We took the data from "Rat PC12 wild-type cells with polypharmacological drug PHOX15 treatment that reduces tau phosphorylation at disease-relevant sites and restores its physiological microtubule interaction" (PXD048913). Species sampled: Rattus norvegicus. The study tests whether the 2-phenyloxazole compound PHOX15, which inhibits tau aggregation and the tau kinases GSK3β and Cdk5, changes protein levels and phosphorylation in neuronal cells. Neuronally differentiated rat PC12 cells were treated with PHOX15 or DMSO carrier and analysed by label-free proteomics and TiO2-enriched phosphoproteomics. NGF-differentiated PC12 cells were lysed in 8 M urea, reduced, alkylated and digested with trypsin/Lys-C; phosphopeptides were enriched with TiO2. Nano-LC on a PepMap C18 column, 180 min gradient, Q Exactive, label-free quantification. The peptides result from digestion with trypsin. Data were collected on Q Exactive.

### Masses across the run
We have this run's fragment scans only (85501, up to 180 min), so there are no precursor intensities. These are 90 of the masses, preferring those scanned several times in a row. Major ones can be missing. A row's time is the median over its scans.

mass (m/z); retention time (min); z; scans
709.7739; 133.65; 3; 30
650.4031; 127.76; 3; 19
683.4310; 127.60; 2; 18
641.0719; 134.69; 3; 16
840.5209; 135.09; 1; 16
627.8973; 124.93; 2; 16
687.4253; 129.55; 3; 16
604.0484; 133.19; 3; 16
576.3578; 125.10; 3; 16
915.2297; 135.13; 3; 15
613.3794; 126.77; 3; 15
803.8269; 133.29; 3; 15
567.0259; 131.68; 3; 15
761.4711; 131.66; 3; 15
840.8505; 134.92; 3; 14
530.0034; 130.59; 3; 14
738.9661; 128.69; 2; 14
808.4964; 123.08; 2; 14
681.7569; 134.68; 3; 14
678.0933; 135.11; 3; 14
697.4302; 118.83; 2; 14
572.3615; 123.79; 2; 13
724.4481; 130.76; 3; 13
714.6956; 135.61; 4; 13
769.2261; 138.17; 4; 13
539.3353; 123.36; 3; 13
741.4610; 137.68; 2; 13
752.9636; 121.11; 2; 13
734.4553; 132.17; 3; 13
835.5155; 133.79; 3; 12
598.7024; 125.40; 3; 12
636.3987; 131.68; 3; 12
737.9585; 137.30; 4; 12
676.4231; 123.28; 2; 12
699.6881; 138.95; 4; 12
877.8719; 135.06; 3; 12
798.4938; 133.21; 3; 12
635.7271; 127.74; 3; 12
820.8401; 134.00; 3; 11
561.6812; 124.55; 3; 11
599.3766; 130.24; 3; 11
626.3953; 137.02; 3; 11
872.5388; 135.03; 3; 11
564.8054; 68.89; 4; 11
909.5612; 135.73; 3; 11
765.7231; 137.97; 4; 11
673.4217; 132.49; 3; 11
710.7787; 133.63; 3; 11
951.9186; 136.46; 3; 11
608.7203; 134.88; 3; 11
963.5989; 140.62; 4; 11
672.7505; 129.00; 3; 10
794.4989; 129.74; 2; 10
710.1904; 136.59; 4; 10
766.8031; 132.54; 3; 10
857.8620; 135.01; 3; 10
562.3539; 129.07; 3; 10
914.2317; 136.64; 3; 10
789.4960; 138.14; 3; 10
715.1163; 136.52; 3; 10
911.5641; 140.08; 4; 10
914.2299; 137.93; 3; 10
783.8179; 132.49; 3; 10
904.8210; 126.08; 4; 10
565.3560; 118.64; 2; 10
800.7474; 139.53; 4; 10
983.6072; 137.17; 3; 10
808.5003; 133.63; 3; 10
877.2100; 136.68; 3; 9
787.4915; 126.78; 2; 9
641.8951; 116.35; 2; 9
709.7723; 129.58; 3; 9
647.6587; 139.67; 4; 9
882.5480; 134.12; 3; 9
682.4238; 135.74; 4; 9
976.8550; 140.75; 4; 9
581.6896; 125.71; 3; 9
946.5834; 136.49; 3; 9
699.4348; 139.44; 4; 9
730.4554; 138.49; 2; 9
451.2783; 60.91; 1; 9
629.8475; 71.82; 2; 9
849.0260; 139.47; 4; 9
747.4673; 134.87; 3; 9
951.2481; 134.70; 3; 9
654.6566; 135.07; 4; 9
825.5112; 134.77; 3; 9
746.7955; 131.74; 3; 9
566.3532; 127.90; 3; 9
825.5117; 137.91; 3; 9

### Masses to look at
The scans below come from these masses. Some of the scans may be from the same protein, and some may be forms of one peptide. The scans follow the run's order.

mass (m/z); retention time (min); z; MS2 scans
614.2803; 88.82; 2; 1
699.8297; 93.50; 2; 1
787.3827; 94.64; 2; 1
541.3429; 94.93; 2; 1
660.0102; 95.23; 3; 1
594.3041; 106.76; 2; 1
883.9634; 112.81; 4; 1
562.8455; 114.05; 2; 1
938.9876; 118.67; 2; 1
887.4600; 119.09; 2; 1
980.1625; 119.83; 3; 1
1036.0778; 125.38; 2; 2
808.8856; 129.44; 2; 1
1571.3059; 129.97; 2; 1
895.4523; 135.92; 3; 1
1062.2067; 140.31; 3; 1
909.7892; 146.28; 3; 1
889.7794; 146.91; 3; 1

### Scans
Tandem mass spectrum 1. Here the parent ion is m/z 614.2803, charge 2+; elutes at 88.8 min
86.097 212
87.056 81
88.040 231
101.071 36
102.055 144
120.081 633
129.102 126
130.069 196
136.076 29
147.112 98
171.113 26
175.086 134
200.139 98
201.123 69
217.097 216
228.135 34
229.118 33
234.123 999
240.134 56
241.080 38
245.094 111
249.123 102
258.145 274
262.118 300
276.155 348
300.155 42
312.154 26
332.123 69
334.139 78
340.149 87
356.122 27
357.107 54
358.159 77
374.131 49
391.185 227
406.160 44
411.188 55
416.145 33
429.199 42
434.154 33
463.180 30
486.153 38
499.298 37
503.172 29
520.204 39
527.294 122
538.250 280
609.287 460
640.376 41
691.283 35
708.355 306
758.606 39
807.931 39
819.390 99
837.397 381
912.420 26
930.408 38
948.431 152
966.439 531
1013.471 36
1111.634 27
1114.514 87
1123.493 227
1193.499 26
Sequences that fit:
#1 NFEEVAFDEK (prob. 0.99)
From: Protein disulfide-isomerase (P4hb, P04785)
Identified fragments: {"a_1": 87.056, "imm(D)": 88.040, "imm(E)": 102.055, "imm(F)": 120.081, "y_1-H2O": 129.102, "y_1": 147.112, "internal VA": 171.113, "internal EV-CO": 201.123, "internal EV": 229.118, "a_2": 234.123, "b_2-NH3": 245.094, "y_2-H2O": 258.145, "b_2": 262.118, "y_2": 276.155, "internal EVA": 300.155, "internal AFD": 334.139, "internal EEV-H2O": 340.149, "internal EEV": 358.159, "b_3-NH3": 374.131, "y_3": 391.185, "internal FEE": 406.160, "internal EEVA": 429.199, "internal AFDE": 463.180, "b_4-NH3": 503.172, "b_4": 520.204, "y_4": 538.250, "y_5": 609.287, "y_6": 708.355, "y_7-H2O": 819.390, "y_7": 837.397, "y_8-H2O": 948.431, "y_8": 966.439}

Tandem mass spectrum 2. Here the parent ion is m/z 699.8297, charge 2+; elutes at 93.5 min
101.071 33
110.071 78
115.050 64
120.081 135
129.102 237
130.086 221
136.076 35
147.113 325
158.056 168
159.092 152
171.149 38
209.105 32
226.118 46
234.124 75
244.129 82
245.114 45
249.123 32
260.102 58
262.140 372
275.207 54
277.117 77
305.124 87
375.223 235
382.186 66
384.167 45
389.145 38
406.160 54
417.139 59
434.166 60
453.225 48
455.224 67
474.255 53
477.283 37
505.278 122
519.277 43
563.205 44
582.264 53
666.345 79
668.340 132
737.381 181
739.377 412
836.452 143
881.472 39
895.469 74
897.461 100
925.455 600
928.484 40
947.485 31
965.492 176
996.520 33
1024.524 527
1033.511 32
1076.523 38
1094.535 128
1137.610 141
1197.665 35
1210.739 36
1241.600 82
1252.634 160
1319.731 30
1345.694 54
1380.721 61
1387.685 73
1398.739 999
Sequences that fit:
#1 [Carbamyl]-NFEEVAFDEKK (prob. 0.85)
From: Protein disulfide-isomerase (P4hb, P04785)
Identified fragments: {"imm(F)": 120.081, "y_1-H2O": 129.102, "y_1-NH3": 130.086, "y_1": 147.113, "b_1": 158.056, "y_2": 275.207, "b_2": 305.124, "internal FEE": 406.160, "b_3-NH3": 417.139, "b_3": 434.166, "y_4": 519.277, "b_4": 563.205, "y_5": 666.345, "y_6": 737.381, "y_7": 836.452, "y_8-H2O": 947.485, "y_8": 965.492, "y_9-H2O": 1076.523, "y_9": 1094.535, "y_10": 1241.600}

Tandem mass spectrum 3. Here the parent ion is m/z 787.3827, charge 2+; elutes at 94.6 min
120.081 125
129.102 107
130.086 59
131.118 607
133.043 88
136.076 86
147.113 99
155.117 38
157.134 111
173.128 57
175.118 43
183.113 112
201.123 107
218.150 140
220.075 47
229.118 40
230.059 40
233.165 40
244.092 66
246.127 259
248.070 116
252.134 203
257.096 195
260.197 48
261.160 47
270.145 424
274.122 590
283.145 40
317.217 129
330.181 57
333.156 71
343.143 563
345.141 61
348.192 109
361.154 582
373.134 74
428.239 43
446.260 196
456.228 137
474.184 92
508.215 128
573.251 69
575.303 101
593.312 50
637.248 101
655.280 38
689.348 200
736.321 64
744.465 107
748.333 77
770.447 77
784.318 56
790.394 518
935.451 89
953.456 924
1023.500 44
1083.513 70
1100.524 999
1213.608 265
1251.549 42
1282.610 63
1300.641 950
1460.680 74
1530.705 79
Sequences that fit:
#1 LC[Carbamidomethyl]SLFYTNEEVAK (prob. 0.99)
From: Matrin-3 (Matr3, P43244)
Identified fragments: {"imm(F)": 120.081, "y_1-H2O": 129.102, "y_1-NH3": 130.086, "imm(C(cam))": 133.043, "imm(Y)": 136.076, "y_1": 147.113, "y_2-NH3": 201.123, "y_2": 218.150, "internal C[Carbamidomethyl]S-CO": 220.075, "internal EV": 229.118, "internal C[Carbamidomethyl]S-H2O": 230.059, "internal LF-CO": 233.165, "internal NE": 244.092, "a_2": 246.127, "internal C[Carbamidomethyl]S": 248.070, "internal LF": 261.160, "b_2": 274.122, "y_3": 317.217, "internal SLF-H2O": 330.181, "a_3": 333.156, "b_3-H2O": 343.143, "internal TNE": 345.141, "internal SLF": 348.192, "b_3": 361.154, "internal NEE": 373.134, "y_4": 446.260, "b_4-H2O": 456.228, "internal TNEE": 474.184, "y_5": 575.303, "y_6": 689.348, "y_7": 790.394, "y_8-H2O": 935.451, "y_8": 953.456, "y_9": 1100.524, "y_10": 1213.608, "y_11": 1300.641, "y_12": 1460.680}

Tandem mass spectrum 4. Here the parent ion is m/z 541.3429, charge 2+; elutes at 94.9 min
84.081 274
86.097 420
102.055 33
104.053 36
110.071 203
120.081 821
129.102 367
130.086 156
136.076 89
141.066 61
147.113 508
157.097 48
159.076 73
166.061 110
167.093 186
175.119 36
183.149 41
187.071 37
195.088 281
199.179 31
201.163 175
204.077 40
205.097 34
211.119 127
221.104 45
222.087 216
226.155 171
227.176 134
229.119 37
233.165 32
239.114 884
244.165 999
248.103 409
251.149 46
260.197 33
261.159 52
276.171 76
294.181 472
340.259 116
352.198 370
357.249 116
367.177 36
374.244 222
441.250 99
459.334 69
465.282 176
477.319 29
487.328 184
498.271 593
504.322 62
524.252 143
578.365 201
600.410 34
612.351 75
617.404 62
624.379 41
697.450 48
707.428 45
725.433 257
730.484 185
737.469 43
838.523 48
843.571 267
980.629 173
Sequences that fit:
#1 THILLFLPK (prob. 0.99)
From: Protein disulfide-isomerase (P4hb, P04785)
Identified fragments: {"imm(K-NH3)": 84.081, "imm(L/I)": 86.097, "imm(H)": 110.071, "imm(F)": 120.081, "y_1-H2O": 129.102, "y_1-NH3": 130.086, "y_1": 147.113, "internal IL-CO": 199.179, "a_2": 211.119, "b_2-H2O": 221.104, "y_2-H2O": 226.155, "internal IL": 227.176, "internal LF-CO": 233.165, "b_2": 239.114, "y_2": 244.165, "internal HI": 251.149, "internal LF": 261.159, "internal ILL": 340.259, "b_3": 352.198, "y_3": 357.249, "internal LLF": 374.244, "b_4": 465.282, "internal HILL": 477.319, "internal ILLF": 487.328, "y_4": 504.322, "b_5": 578.365, "y_5": 617.404, "b_6-H2O": 707.428, "b_6": 725.433, "y_6": 730.484, "b_7": 838.523, "y_7": 843.571, "y_8": 980.629}

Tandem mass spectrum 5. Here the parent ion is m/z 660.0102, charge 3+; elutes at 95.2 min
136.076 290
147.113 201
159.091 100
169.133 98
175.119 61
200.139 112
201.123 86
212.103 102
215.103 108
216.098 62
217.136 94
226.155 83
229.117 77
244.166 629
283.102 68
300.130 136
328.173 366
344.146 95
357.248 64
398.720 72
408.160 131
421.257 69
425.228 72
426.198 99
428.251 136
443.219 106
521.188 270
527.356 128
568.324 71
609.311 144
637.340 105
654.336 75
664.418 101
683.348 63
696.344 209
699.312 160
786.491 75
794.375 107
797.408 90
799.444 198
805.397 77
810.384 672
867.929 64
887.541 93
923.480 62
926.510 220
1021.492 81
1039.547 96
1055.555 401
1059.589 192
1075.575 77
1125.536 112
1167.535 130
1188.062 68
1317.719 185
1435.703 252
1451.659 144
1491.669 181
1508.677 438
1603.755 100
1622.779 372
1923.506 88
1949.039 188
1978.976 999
Sequences that fit:
#1 [Carbamyl]-RGAPPSSNIEDFHGLLPK (prob. 0.85)
From: Matrin-3 (Matr3, P43244)
Identified fragments: {"y_1": 147.113, "y_2-H2O": 226.155, "y_2": 244.166, "b_3": 328.173, "y_3": 357.248, "internal HGLL": 421.257, "b_4": 425.228, "y_5": 527.356, "b_6": 609.311, "prec-NH3^3": 654.336, "y_6": 664.418, "b_7": 696.344, "b_8": 810.384, "b_16^2": 867.929, "b_9": 923.480, "y_8": 926.510, "y_9": 1055.555, "b_11": 1167.535, "b_13": 1451.659, "b_14-NH3": 1491.669, "b_14": 1508.677, "b_15-H2O": 1603.755}

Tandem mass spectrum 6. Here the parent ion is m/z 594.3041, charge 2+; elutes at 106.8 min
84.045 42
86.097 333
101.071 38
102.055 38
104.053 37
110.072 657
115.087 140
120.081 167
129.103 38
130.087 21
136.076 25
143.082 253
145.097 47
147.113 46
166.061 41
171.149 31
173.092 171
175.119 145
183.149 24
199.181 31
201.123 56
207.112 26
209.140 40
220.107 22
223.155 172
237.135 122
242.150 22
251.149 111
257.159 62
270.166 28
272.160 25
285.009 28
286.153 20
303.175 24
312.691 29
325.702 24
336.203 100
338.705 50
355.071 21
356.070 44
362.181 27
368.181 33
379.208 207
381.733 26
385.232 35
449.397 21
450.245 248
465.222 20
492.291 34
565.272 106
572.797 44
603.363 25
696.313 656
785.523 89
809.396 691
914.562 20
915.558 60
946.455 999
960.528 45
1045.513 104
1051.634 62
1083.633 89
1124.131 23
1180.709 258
Sequences that fit:
#1 [Carbamyl]-VVHIMDFQR (prob. 0.85)
From: Matrin-3 (Matr3, P43244)
Identified fragments: {"imm(Q-NH3)": 84.045, "imm(L/I)": 86.097, "imm(Q)": 101.071, "imm(M)": 104.053, "imm(H)": 110.072, "a_1": 115.087, "imm(F)": 120.081, "b_1": 143.082, "y_1": 175.119, "internal VH-CO": 209.140, "internal HI-CO": 223.155, "internal VH": 237.135, "b_2": 242.150, "internal HI": 251.149, "y_2-NH3": 286.153, "y_2": 303.175, "b_3": 379.208, "y_3": 450.245, "y_7-NH3^2": 465.222, "b_4": 492.291, "y_4": 565.272, "y_5": 696.313, "y_6": 809.396, "y_7": 946.455, "y_8": 1045.513}

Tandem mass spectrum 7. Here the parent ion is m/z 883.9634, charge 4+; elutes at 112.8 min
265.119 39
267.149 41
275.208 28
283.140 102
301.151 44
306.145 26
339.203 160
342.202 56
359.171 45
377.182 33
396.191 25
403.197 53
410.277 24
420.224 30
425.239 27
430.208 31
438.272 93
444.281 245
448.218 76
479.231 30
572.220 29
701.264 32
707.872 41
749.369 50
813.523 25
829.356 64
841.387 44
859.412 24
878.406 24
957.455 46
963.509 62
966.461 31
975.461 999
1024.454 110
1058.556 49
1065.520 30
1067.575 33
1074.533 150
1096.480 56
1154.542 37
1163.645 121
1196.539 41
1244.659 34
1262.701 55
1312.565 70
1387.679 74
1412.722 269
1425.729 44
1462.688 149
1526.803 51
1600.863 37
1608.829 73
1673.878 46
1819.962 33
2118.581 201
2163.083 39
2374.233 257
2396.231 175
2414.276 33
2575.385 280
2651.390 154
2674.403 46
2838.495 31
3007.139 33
Sequences that fit:
#1 AASAFFTYVSLNQEGKPLPVPQLVPETEDEKK (prob. 0.90)
From: Cytosolic acyl coenzyme A thioester hydrolase (Acot7, Q64559)
Identified fragments: {"internal TY": 265.119, "y_2": 275.208, "b_4-H2O": 283.140, "b_4": 301.151, "internal SAF": 306.145, "internal PQL": 339.203, "internal ASAF": 377.182, "internal FFT": 396.191, "a_5": 420.224, "b_5-H2O": 430.208, "internal VPQL": 438.272, "b_5": 448.218, "y_8-H2O^2": 479.231, "internal PETED": 572.220, "internal PETEDE": 701.264, "y_6": 749.369, "b_8-H2O": 841.387, "b_8": 859.412, "y_7": 878.406, "y_8-H2O": 957.455, "y_8": 975.461, "y_19-NH3^2": 1058.556, "y_9": 1074.533, "y_22^2": 1244.659, "y_12": 1412.722, "y_14": 1608.829, "y_23": 2575.385, "y_24": 2674.403}

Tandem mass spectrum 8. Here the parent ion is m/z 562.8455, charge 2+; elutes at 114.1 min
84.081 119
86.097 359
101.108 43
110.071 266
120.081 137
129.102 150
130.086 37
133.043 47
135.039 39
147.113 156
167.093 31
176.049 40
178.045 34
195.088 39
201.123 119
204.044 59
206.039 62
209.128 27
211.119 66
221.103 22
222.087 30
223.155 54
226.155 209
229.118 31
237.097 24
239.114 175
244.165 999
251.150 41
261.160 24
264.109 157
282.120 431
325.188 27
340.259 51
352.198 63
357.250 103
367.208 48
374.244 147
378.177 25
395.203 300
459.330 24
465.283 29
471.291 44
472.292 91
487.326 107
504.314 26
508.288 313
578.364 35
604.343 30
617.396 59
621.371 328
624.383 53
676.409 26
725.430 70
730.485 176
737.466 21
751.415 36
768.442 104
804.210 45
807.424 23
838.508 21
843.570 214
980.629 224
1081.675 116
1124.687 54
Compared with scan 4, the neutral mass is about 43.01 Da heavier. Recurring here: scan 4's y_1, y_2, y_3, y_4, y_5, y_6, y_7 and y_8. Shifted by that mass: that scan's b_2 to 282.120, b_3 to 395.203, b_4 to 508.288, b_5 to 621.371, b_6 to 768.442.
Sequences that fit:
#1 [Carbamyl]-THILLFLPK (prob. 0.90)
From: Protein disulfide-isomerase (P4hb, P04785)
Identified fragments: {"imm(K-NH3)": 84.081, "imm(L/I)": 86.097, "imm(K)": 101.108, "imm(H)": 110.071, "imm(F)": 120.081, "y_1-H2O": 129.102, "y_1-NH3": 130.086, "y_1": 147.113, "internal HI-CO": 223.155, "y_2-H2O": 226.155, "y_2": 244.165, "internal HI": 251.150, "internal LF": 261.160, "b_2-H2O": 264.109, "b_2": 282.120, "internal ILL": 340.259, "y_3": 357.250, "a_3": 367.208, "internal LLF": 374.244, "b_3": 395.203, "internal ILLF": 487.326, "y_4": 504.314, "b_4": 508.288, "y_5": 617.396, "b_5": 621.371, "y_6": 730.485, "b_6": 768.442, "y_7": 843.570, "y_8": 980.629, "prec": 1124.687}

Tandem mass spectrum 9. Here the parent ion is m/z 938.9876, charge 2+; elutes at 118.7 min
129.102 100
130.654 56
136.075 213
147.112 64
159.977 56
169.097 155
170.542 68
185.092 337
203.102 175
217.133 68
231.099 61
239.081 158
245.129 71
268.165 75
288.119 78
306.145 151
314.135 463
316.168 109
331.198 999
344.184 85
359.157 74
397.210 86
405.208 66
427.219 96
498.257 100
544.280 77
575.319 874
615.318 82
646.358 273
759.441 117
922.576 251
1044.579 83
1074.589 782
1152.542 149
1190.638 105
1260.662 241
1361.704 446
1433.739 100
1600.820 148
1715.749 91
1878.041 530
Sequences that fit:
#1 TTELATADPFALAPFPSK (prob. 0.99)
From: RCG55996 (rCG_55996, A6IAZ6)
Identified fragments: {"y_1-H2O": 129.102, "y_1": 147.112, "internal AP": 169.097, "b_2-H2O": 185.092, "b_2": 203.102, "internal PF-CO": 217.133, "internal TE": 231.099, "internal PF": 245.129, "internal TAD": 288.119, "b_3-H2O": 314.135, "internal PFA": 316.168, "y_3": 331.198, "internal TEL": 344.184, "internal ATAD": 359.157, "b_4-H2O": 427.219, "b_5-H2O": 498.257, "y_5": 575.319, "y_6": 646.358, "y_7": 759.441, "y_10": 1074.589, "y_12": 1260.662, "y_13": 1361.704}

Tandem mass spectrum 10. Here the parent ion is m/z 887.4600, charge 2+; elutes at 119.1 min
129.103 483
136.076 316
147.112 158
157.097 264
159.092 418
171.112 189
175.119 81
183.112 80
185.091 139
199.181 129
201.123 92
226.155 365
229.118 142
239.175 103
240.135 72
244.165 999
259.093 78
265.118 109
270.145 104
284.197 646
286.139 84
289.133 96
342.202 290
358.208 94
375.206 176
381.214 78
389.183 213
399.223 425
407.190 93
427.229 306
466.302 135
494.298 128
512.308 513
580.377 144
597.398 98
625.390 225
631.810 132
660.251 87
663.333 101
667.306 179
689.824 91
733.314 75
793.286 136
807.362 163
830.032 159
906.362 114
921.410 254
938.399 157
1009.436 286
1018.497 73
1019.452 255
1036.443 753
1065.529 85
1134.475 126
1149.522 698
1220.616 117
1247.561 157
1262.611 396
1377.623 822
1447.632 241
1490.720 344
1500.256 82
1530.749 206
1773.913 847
Sequences that fit:
#1 LGILDLLDEEC[Carbamidomethyl]KMPK (prob. 0.99)
From: Unconventional myosin-Va (Myo5a, Q9QYF3)
Identified fragments: {"y_1-H2O": 129.103, "y_1": 147.112, "b_2": 171.112, "internal LD-CO": 201.123, "y_2-H2O": 226.155, "internal LD": 229.118, "y_2": 244.165, "internal EE": 259.093, "b_3": 284.197, "internal C[Carbamidomethyl]K": 289.133, "internal ILD": 342.202, "y_3": 375.206, "internal GILD": 399.223, "b_5-H2O": 494.298, "b_5": 512.308, "a_6": 597.398, "b_6": 625.390, "y_10^2": 631.810, "y_5": 663.333, "y_7": 921.410, "y_8": 1036.443, "y_9": 1149.522, "y_10": 1262.611, "y_11": 1377.623, "y_12": 1490.720, "b_13": 1530.749, "prec": 1773.913}

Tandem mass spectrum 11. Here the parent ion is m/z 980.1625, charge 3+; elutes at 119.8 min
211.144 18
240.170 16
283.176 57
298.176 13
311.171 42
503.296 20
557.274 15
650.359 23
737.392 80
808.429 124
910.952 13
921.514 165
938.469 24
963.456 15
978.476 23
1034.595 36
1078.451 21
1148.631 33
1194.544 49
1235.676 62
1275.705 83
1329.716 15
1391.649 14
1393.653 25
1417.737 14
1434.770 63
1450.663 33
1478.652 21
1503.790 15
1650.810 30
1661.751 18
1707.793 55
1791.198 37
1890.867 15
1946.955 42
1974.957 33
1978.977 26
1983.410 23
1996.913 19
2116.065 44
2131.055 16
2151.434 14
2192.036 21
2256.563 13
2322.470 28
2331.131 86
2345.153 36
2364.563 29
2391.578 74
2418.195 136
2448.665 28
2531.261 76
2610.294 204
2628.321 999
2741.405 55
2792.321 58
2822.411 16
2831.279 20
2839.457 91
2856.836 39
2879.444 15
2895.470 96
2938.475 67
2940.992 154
Sequences that fit:
#1 [Carbamyl]-GPLPLSSQHRGDTDQASNILASFGLSAR (prob. 0.85)
From: Matrin-3 (Matr3, P43244)
Identified fragments: {"internal PL": 211.144, "a_3": 283.176, "internal PLS": 298.176, "b_3": 311.171, "y_5": 503.296, "y_6": 650.359, "y_7": 737.392, "y_8": 808.429, "y_9": 921.514, "y_10": 1034.595, "y_11": 1148.631, "y_12": 1235.676, "y_14-NH3": 1417.737, "y_14": 1434.770, "y_19": 1978.977, "y_20": 2116.065, "b_20": 2131.055, "y_22": 2331.131, "y_23": 2418.195, "y_24": 2531.261, "y_25-H2O": 2610.294, "y_25": 2628.321, "y_26": 2741.405, "prec": 2938.475}

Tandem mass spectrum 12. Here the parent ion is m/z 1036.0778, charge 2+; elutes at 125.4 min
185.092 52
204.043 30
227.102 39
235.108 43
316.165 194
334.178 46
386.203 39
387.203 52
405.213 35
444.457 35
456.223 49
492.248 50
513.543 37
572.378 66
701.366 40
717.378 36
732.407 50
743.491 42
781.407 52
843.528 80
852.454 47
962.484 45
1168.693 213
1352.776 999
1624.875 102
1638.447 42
Sequences that fit:
#1 VSFLGSQPSPEVTAVAQLLK (prob. 0.90)
From: COMM domain-containing protein 5 (Commd5, Q9ERR2)
Identified fragments: {"internal PS": 185.092, "internal PE": 227.102, "internal SF": 235.108, "b_3-H2O": 316.165, "b_3": 334.178, "internal LGSQ": 386.203, "internal SFLG": 405.213, "y_5": 572.378, "b_7-H2O": 701.366, "y_14-NH3^2": 732.407, "y_8": 843.528, "y_11": 1168.693, "y_13": 1352.776, "y_16": 1624.875}

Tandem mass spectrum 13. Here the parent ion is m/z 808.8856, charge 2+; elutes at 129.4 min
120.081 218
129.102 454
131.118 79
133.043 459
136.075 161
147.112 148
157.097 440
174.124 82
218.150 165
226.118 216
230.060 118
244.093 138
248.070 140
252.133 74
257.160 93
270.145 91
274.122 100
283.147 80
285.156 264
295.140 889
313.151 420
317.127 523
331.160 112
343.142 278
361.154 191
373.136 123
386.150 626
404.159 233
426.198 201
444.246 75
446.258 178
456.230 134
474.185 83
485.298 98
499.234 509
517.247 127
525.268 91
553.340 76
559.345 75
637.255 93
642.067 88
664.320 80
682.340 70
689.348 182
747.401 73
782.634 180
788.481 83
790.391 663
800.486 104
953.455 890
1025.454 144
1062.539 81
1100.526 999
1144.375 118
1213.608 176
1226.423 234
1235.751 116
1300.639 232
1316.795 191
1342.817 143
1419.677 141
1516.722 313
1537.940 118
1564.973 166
Compared with scan 3, the neutral mass is about 43.01 Da heavier. The peaks in common include scan 3's y_2, y_4, y_6, y_7, y_8, y_9, y_10 and y_11. Moved by the same mass: that scan's b_2 to 317.127, b_3 to 404.159.
Sequences that fit:
#1 [Carbamyl]-LC[Carbamidomethyl]SLFYTNEEVAK (prob. 0.90)
From: Matrin-3 (Matr3, P43244)
Identified fragments: {"imm(F)": 120.081, "a_1": 129.102, "imm(C(cam))": 133.043, "imm(Y)": 136.075, "y_1": 147.112, "b_1": 157.097, "y_2": 218.150, "internal C[Carbamidomethyl]S-H2O": 230.060, "internal NE": 244.093, "internal C[Carbamidomethyl]S": 248.070, "b_2": 317.127, "internal C[Carbamidomethyl]SL-H2O": 343.142, "internal C[Carbamidomethyl]SL": 361.154, "internal NEE": 373.136, "b_3-H2O": 386.150, "b_3": 404.159, "y_4": 446.258, "internal TNEE": 474.185, "b_4-H2O": 499.234, "b_4": 517.247, "internal LFYT": 525.268, "b_5": 664.320, "y_6": 689.348, "y_7": 790.391, "y_8": 953.455, "y_9": 1100.526, "y_10": 1213.608, "y_11": 1300.639}

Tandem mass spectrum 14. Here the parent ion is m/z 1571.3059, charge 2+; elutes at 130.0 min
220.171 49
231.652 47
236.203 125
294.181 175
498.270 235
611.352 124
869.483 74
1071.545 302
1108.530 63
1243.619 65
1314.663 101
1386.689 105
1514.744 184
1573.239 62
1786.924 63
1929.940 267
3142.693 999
Sequences that fit:
#1 RTGPAATTLSDTAAAESLVDSSEVTVIGFFK (prob. 0.90)
From: Protein disulfide-isomerase (P4hb, P04785)
Identified fragments: {"y_2": 294.181, "y_4": 498.270, "y_5": 611.352, "b_9": 869.483, "b_11": 1071.545, "b_13": 1243.619, "b_14": 1314.663, "b_16": 1514.744}

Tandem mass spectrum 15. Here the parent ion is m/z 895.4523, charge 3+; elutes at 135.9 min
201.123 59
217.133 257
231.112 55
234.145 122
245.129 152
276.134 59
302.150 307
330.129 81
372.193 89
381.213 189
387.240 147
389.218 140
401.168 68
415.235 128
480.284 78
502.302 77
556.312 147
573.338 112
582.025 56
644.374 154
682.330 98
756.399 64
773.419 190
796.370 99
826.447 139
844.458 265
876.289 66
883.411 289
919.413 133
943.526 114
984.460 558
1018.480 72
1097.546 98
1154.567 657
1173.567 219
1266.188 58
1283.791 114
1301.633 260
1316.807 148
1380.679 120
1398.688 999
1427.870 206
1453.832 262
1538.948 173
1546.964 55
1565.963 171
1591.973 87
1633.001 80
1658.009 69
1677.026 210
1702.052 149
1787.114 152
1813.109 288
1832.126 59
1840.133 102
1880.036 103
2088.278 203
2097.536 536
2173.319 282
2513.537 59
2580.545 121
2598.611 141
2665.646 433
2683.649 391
Sequences that fit:
#1 QFLLAAEAVDDIPFGITSNSDVFSK (prob. 0.99)
From: Protein disulfide-isomerase (P4hb, P04785)
Identified fragments: {"internal PF-CO": 217.133, "y_2": 234.145, "internal PF": 245.129, "b_2": 276.134, "internal PFG": 302.150, "internal VDD": 330.129, "b_3-NH3": 372.193, "y_3": 381.213, "b_3": 389.218, "internal AVDD": 401.168, "internal IPFG": 415.235, "y_4": 480.284, "b_4": 502.302, "b_5-NH3": 556.312, "b_5": 573.338, "b_6": 644.374, "y_14^2": 756.399, "b_7": 773.419, "b_8-H2O": 826.447, "b_8": 844.458, "y_8": 883.411, "b_9": 943.526, "y_9": 984.460, "y_10": 1097.546, "y_11": 1154.567, "b_11": 1173.567, "y_12": 1301.633, "y_13-H2O": 1380.679, "y_13": 1398.688}

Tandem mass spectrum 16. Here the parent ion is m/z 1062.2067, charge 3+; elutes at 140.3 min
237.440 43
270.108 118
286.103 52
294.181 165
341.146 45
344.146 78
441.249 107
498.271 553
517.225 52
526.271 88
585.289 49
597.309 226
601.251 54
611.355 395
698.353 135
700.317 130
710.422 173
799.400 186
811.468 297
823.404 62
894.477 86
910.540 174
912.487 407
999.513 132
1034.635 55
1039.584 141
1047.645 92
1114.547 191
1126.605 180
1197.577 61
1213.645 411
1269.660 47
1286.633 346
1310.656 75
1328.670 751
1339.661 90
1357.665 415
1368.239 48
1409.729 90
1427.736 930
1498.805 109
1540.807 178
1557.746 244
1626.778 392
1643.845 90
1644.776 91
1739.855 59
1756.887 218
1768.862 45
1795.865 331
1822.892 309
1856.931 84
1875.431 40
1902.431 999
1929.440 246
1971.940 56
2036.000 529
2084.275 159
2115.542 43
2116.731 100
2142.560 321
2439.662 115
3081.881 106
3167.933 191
Sequences that fit:
#1 [Carbamyl]-RTGPAATTLSDTAAAESLVDSSEVTVIGFFK (prob. 0.40)
From: Protein disulfide-isomerase (P4hb, P04785), if the peptide is right
Identified fragments: {"y_2": 294.181, "y_3": 441.249, "y_4": 498.271, "b_5": 526.271, "b_6": 597.309, "y_5": 611.355, "b_7": 698.353, "y_6": 710.422, "b_8": 799.400, "y_7": 811.468, "b_9-H2O": 894.477, "y_8": 910.540, "b_9": 912.487, "b_10": 999.513, "y_9": 1039.584, "b_11": 1114.547, "y_10": 1126.605, "b_12-H2O": 1197.577, "y_11": 1213.645, "b_13": 1286.633, "y_12-H2O": 1310.656, "y_12": 1328.670, "b_14-H2O": 1339.661, "b_14": 1357.665, "y_13-H2O": 1409.729, "y_13": 1427.736, "y_14": 1540.807, "b_16": 1557.746, "b_17-H2O": 1626.778, "b_17": 1644.776, "b_18-H2O": 1739.855, "y_16": 1756.887, "b_19": 1856.931, "b_20": 1971.940}

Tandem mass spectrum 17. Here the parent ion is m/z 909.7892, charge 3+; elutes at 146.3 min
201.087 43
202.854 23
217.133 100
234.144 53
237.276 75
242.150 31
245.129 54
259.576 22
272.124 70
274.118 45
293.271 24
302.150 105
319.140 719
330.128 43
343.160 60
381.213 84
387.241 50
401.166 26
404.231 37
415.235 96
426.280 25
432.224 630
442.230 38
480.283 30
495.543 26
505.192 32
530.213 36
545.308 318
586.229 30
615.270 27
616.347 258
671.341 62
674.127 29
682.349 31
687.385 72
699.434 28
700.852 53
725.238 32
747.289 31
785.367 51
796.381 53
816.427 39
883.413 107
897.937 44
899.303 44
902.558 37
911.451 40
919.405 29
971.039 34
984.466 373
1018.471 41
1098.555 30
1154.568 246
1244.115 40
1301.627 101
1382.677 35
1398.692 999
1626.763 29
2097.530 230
Relative to scan 15, the neutral mass is about 43.01 Da heavier. Recurring here: scan 15's y_2, y_3, y_4, y_8, y_9, y_11, y_12 and y_13. Moved by the same mass: that scan's b_2 to 319.140, b_3 to 432.224, b_4 to 545.308, b_5 to 616.347, b_6 to 687.385.
Sequences that fit:
#1 [Carbamyl]-QFLLAAEAVDDIPFGITSNSDVFSK (prob. 0.90)
From: Protein disulfide-isomerase (P4hb, P04785)
Identified fragments: {"internal AE": 201.087, "internal PF-CO": 217.133, "y_2": 234.144, "internal PF": 245.129, "internal AAE": 272.124, "internal PFG": 302.150, "b_2": 319.140, "internal VDD": 330.128, "internal AAEA": 343.160, "y_3": 381.213, "internal AVDD": 401.166, "a_3": 404.231, "internal IPFG": 415.235, "b_3": 432.224, "y_4": 480.283, "b_4": 545.308, "b_5": 616.347, "y_6": 682.349, "b_6": 687.385, "y_7": 796.381, "b_7": 816.427, "y_8": 883.413, "y_9": 984.466, "y_11": 1154.568, "y_12": 1301.627, "y_13": 1398.692}

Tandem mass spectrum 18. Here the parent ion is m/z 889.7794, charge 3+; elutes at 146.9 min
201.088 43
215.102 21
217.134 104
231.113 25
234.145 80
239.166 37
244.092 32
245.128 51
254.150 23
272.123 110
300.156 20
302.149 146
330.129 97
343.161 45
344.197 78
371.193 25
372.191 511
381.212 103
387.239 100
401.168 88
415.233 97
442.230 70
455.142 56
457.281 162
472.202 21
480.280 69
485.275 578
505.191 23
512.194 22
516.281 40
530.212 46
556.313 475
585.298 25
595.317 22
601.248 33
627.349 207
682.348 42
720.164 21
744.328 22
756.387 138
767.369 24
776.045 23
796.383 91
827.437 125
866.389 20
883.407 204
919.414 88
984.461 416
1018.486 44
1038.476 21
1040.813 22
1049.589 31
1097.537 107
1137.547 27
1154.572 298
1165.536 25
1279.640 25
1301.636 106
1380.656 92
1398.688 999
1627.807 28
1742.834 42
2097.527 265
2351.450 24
Compared with scan 15, this peptide measures about 17.02 Da lighter. Shared peaks include scan 15's y_3, y_4, y_8, y_9, y_10, y_11, y_12 and y_13. Moved by the same mass: scan 15's b_3 to 372.191, b_4 to 485.275, b_5 to 556.313, b_6 to 627.349, b_7 to 756.387.
Sequences that fit:
#1 [Gln->pyro-Glu]-QFLLAAEAVDDIPFGITSNSDVFSK (prob. 0.99)
From: Protein disulfide-isomerase (P4hb, P04785)
Identified fragments: {"internal AE": 201.088, "internal VD": 215.102, "internal PF-CO": 217.134, "a_2": 231.113, "y_2": 234.145, "internal PF": 245.128, "internal AAE": 272.123, "internal EAV": 300.156, "internal PFG": 302.149, "internal VDD": 330.129, "internal AAEA": 343.161, "a_3": 344.197, "internal AEAV": 371.193, "b_3": 372.191, "y_3": 381.212, "internal AVDD": 401.168, "internal IPFG": 415.233, "a_4": 457.281, "y_4": 480.280, "b_4": 485.275, "internal PFGIT": 516.281, "b_5": 556.313, "b_6": 627.349, "y_6": 682.348, "b_7": 756.387, "y_7": 796.383, "b_8": 827.437, "y_8-NH3": 866.389, "y_8": 883.407, "y_9": 984.461, "y_10": 1097.537, "y_11-NH3": 1137.547, "y_11": 1154.572, "y_12": 1301.636, "y_13": 1398.688}

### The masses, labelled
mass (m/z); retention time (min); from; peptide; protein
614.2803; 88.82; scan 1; NFEEVAFDEK; P4hb
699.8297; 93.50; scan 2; [Carbamyl]-NFEEVAFDEKK; P4hb
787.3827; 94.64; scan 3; LC[Carbamidomethyl]SLFYTNEEVAK; Matr3
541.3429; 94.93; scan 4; THILLFLPK; P4hb
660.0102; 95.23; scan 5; [Carbamyl]-RGAPPSSNIEDFHGLLPK; Matr3
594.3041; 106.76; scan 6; [Carbamyl]-VVHIMDFQR; Matr3
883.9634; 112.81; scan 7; AASAFFTYVSLNQEGKPLPVPQLVPETEDEKK; Acot7
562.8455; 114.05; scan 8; [Carbamyl]-THILLFLPK; P4hb
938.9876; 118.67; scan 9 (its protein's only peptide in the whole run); TTELATADPFALAPFPSK; RCG55996 (A6IAZ6) (rests on one peptide)
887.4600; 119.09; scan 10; LGILDLLDEEC[Carbamidomethyl]KMPK; Myo5a
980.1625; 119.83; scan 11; [Carbamyl]-GPLPLSSQHRGDTDQASNILASFGLSAR; Matr3
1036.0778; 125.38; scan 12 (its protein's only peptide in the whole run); VSFLGSQPSPEVTAVAQLLK; Commd5 (rests on one peptide)
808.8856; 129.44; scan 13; [Carbamyl]-LC[Carbamidomethyl]SLFYTNEEVAK; Matr3
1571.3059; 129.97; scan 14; RTGPAATTLSDTAAAESLVDSSEVTVIGFFK; P4hb
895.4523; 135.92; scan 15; QFLLAAEAVDDIPFGITSNSDVFSK; P4hb
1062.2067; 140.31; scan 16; [Carbamyl]-RTGPAATTLSDTAAAESLVDSSEVTVIGFFK (only a guess); P4hb, if the peptide is right
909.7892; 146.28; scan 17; [Carbamyl]-QFLLAAEAVDDIPFGITSNSDVFSK; P4hb
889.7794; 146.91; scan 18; [Gln->pyro-Glu]-QFLLAAEAVDDIPFGITSNSDVFSK; P4hb

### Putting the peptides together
- Scans 1, 2, 4, 8, 14, 15, 17 and 18: 5 peptides of Protein disulfide-isomerase (P4hb, P04785). These scans cover residues 134-164, 173-197, 257-265 and 378-388 of its 509 residues. Scan 16 may belong here too.
- Scans 3, 5, 6, 11 and 13: 4 peptides of Matrin-3 (Matr3, P43244). These scans cover residues 93-120, 270-287, 399-407 and 803-815 of its 845 residues.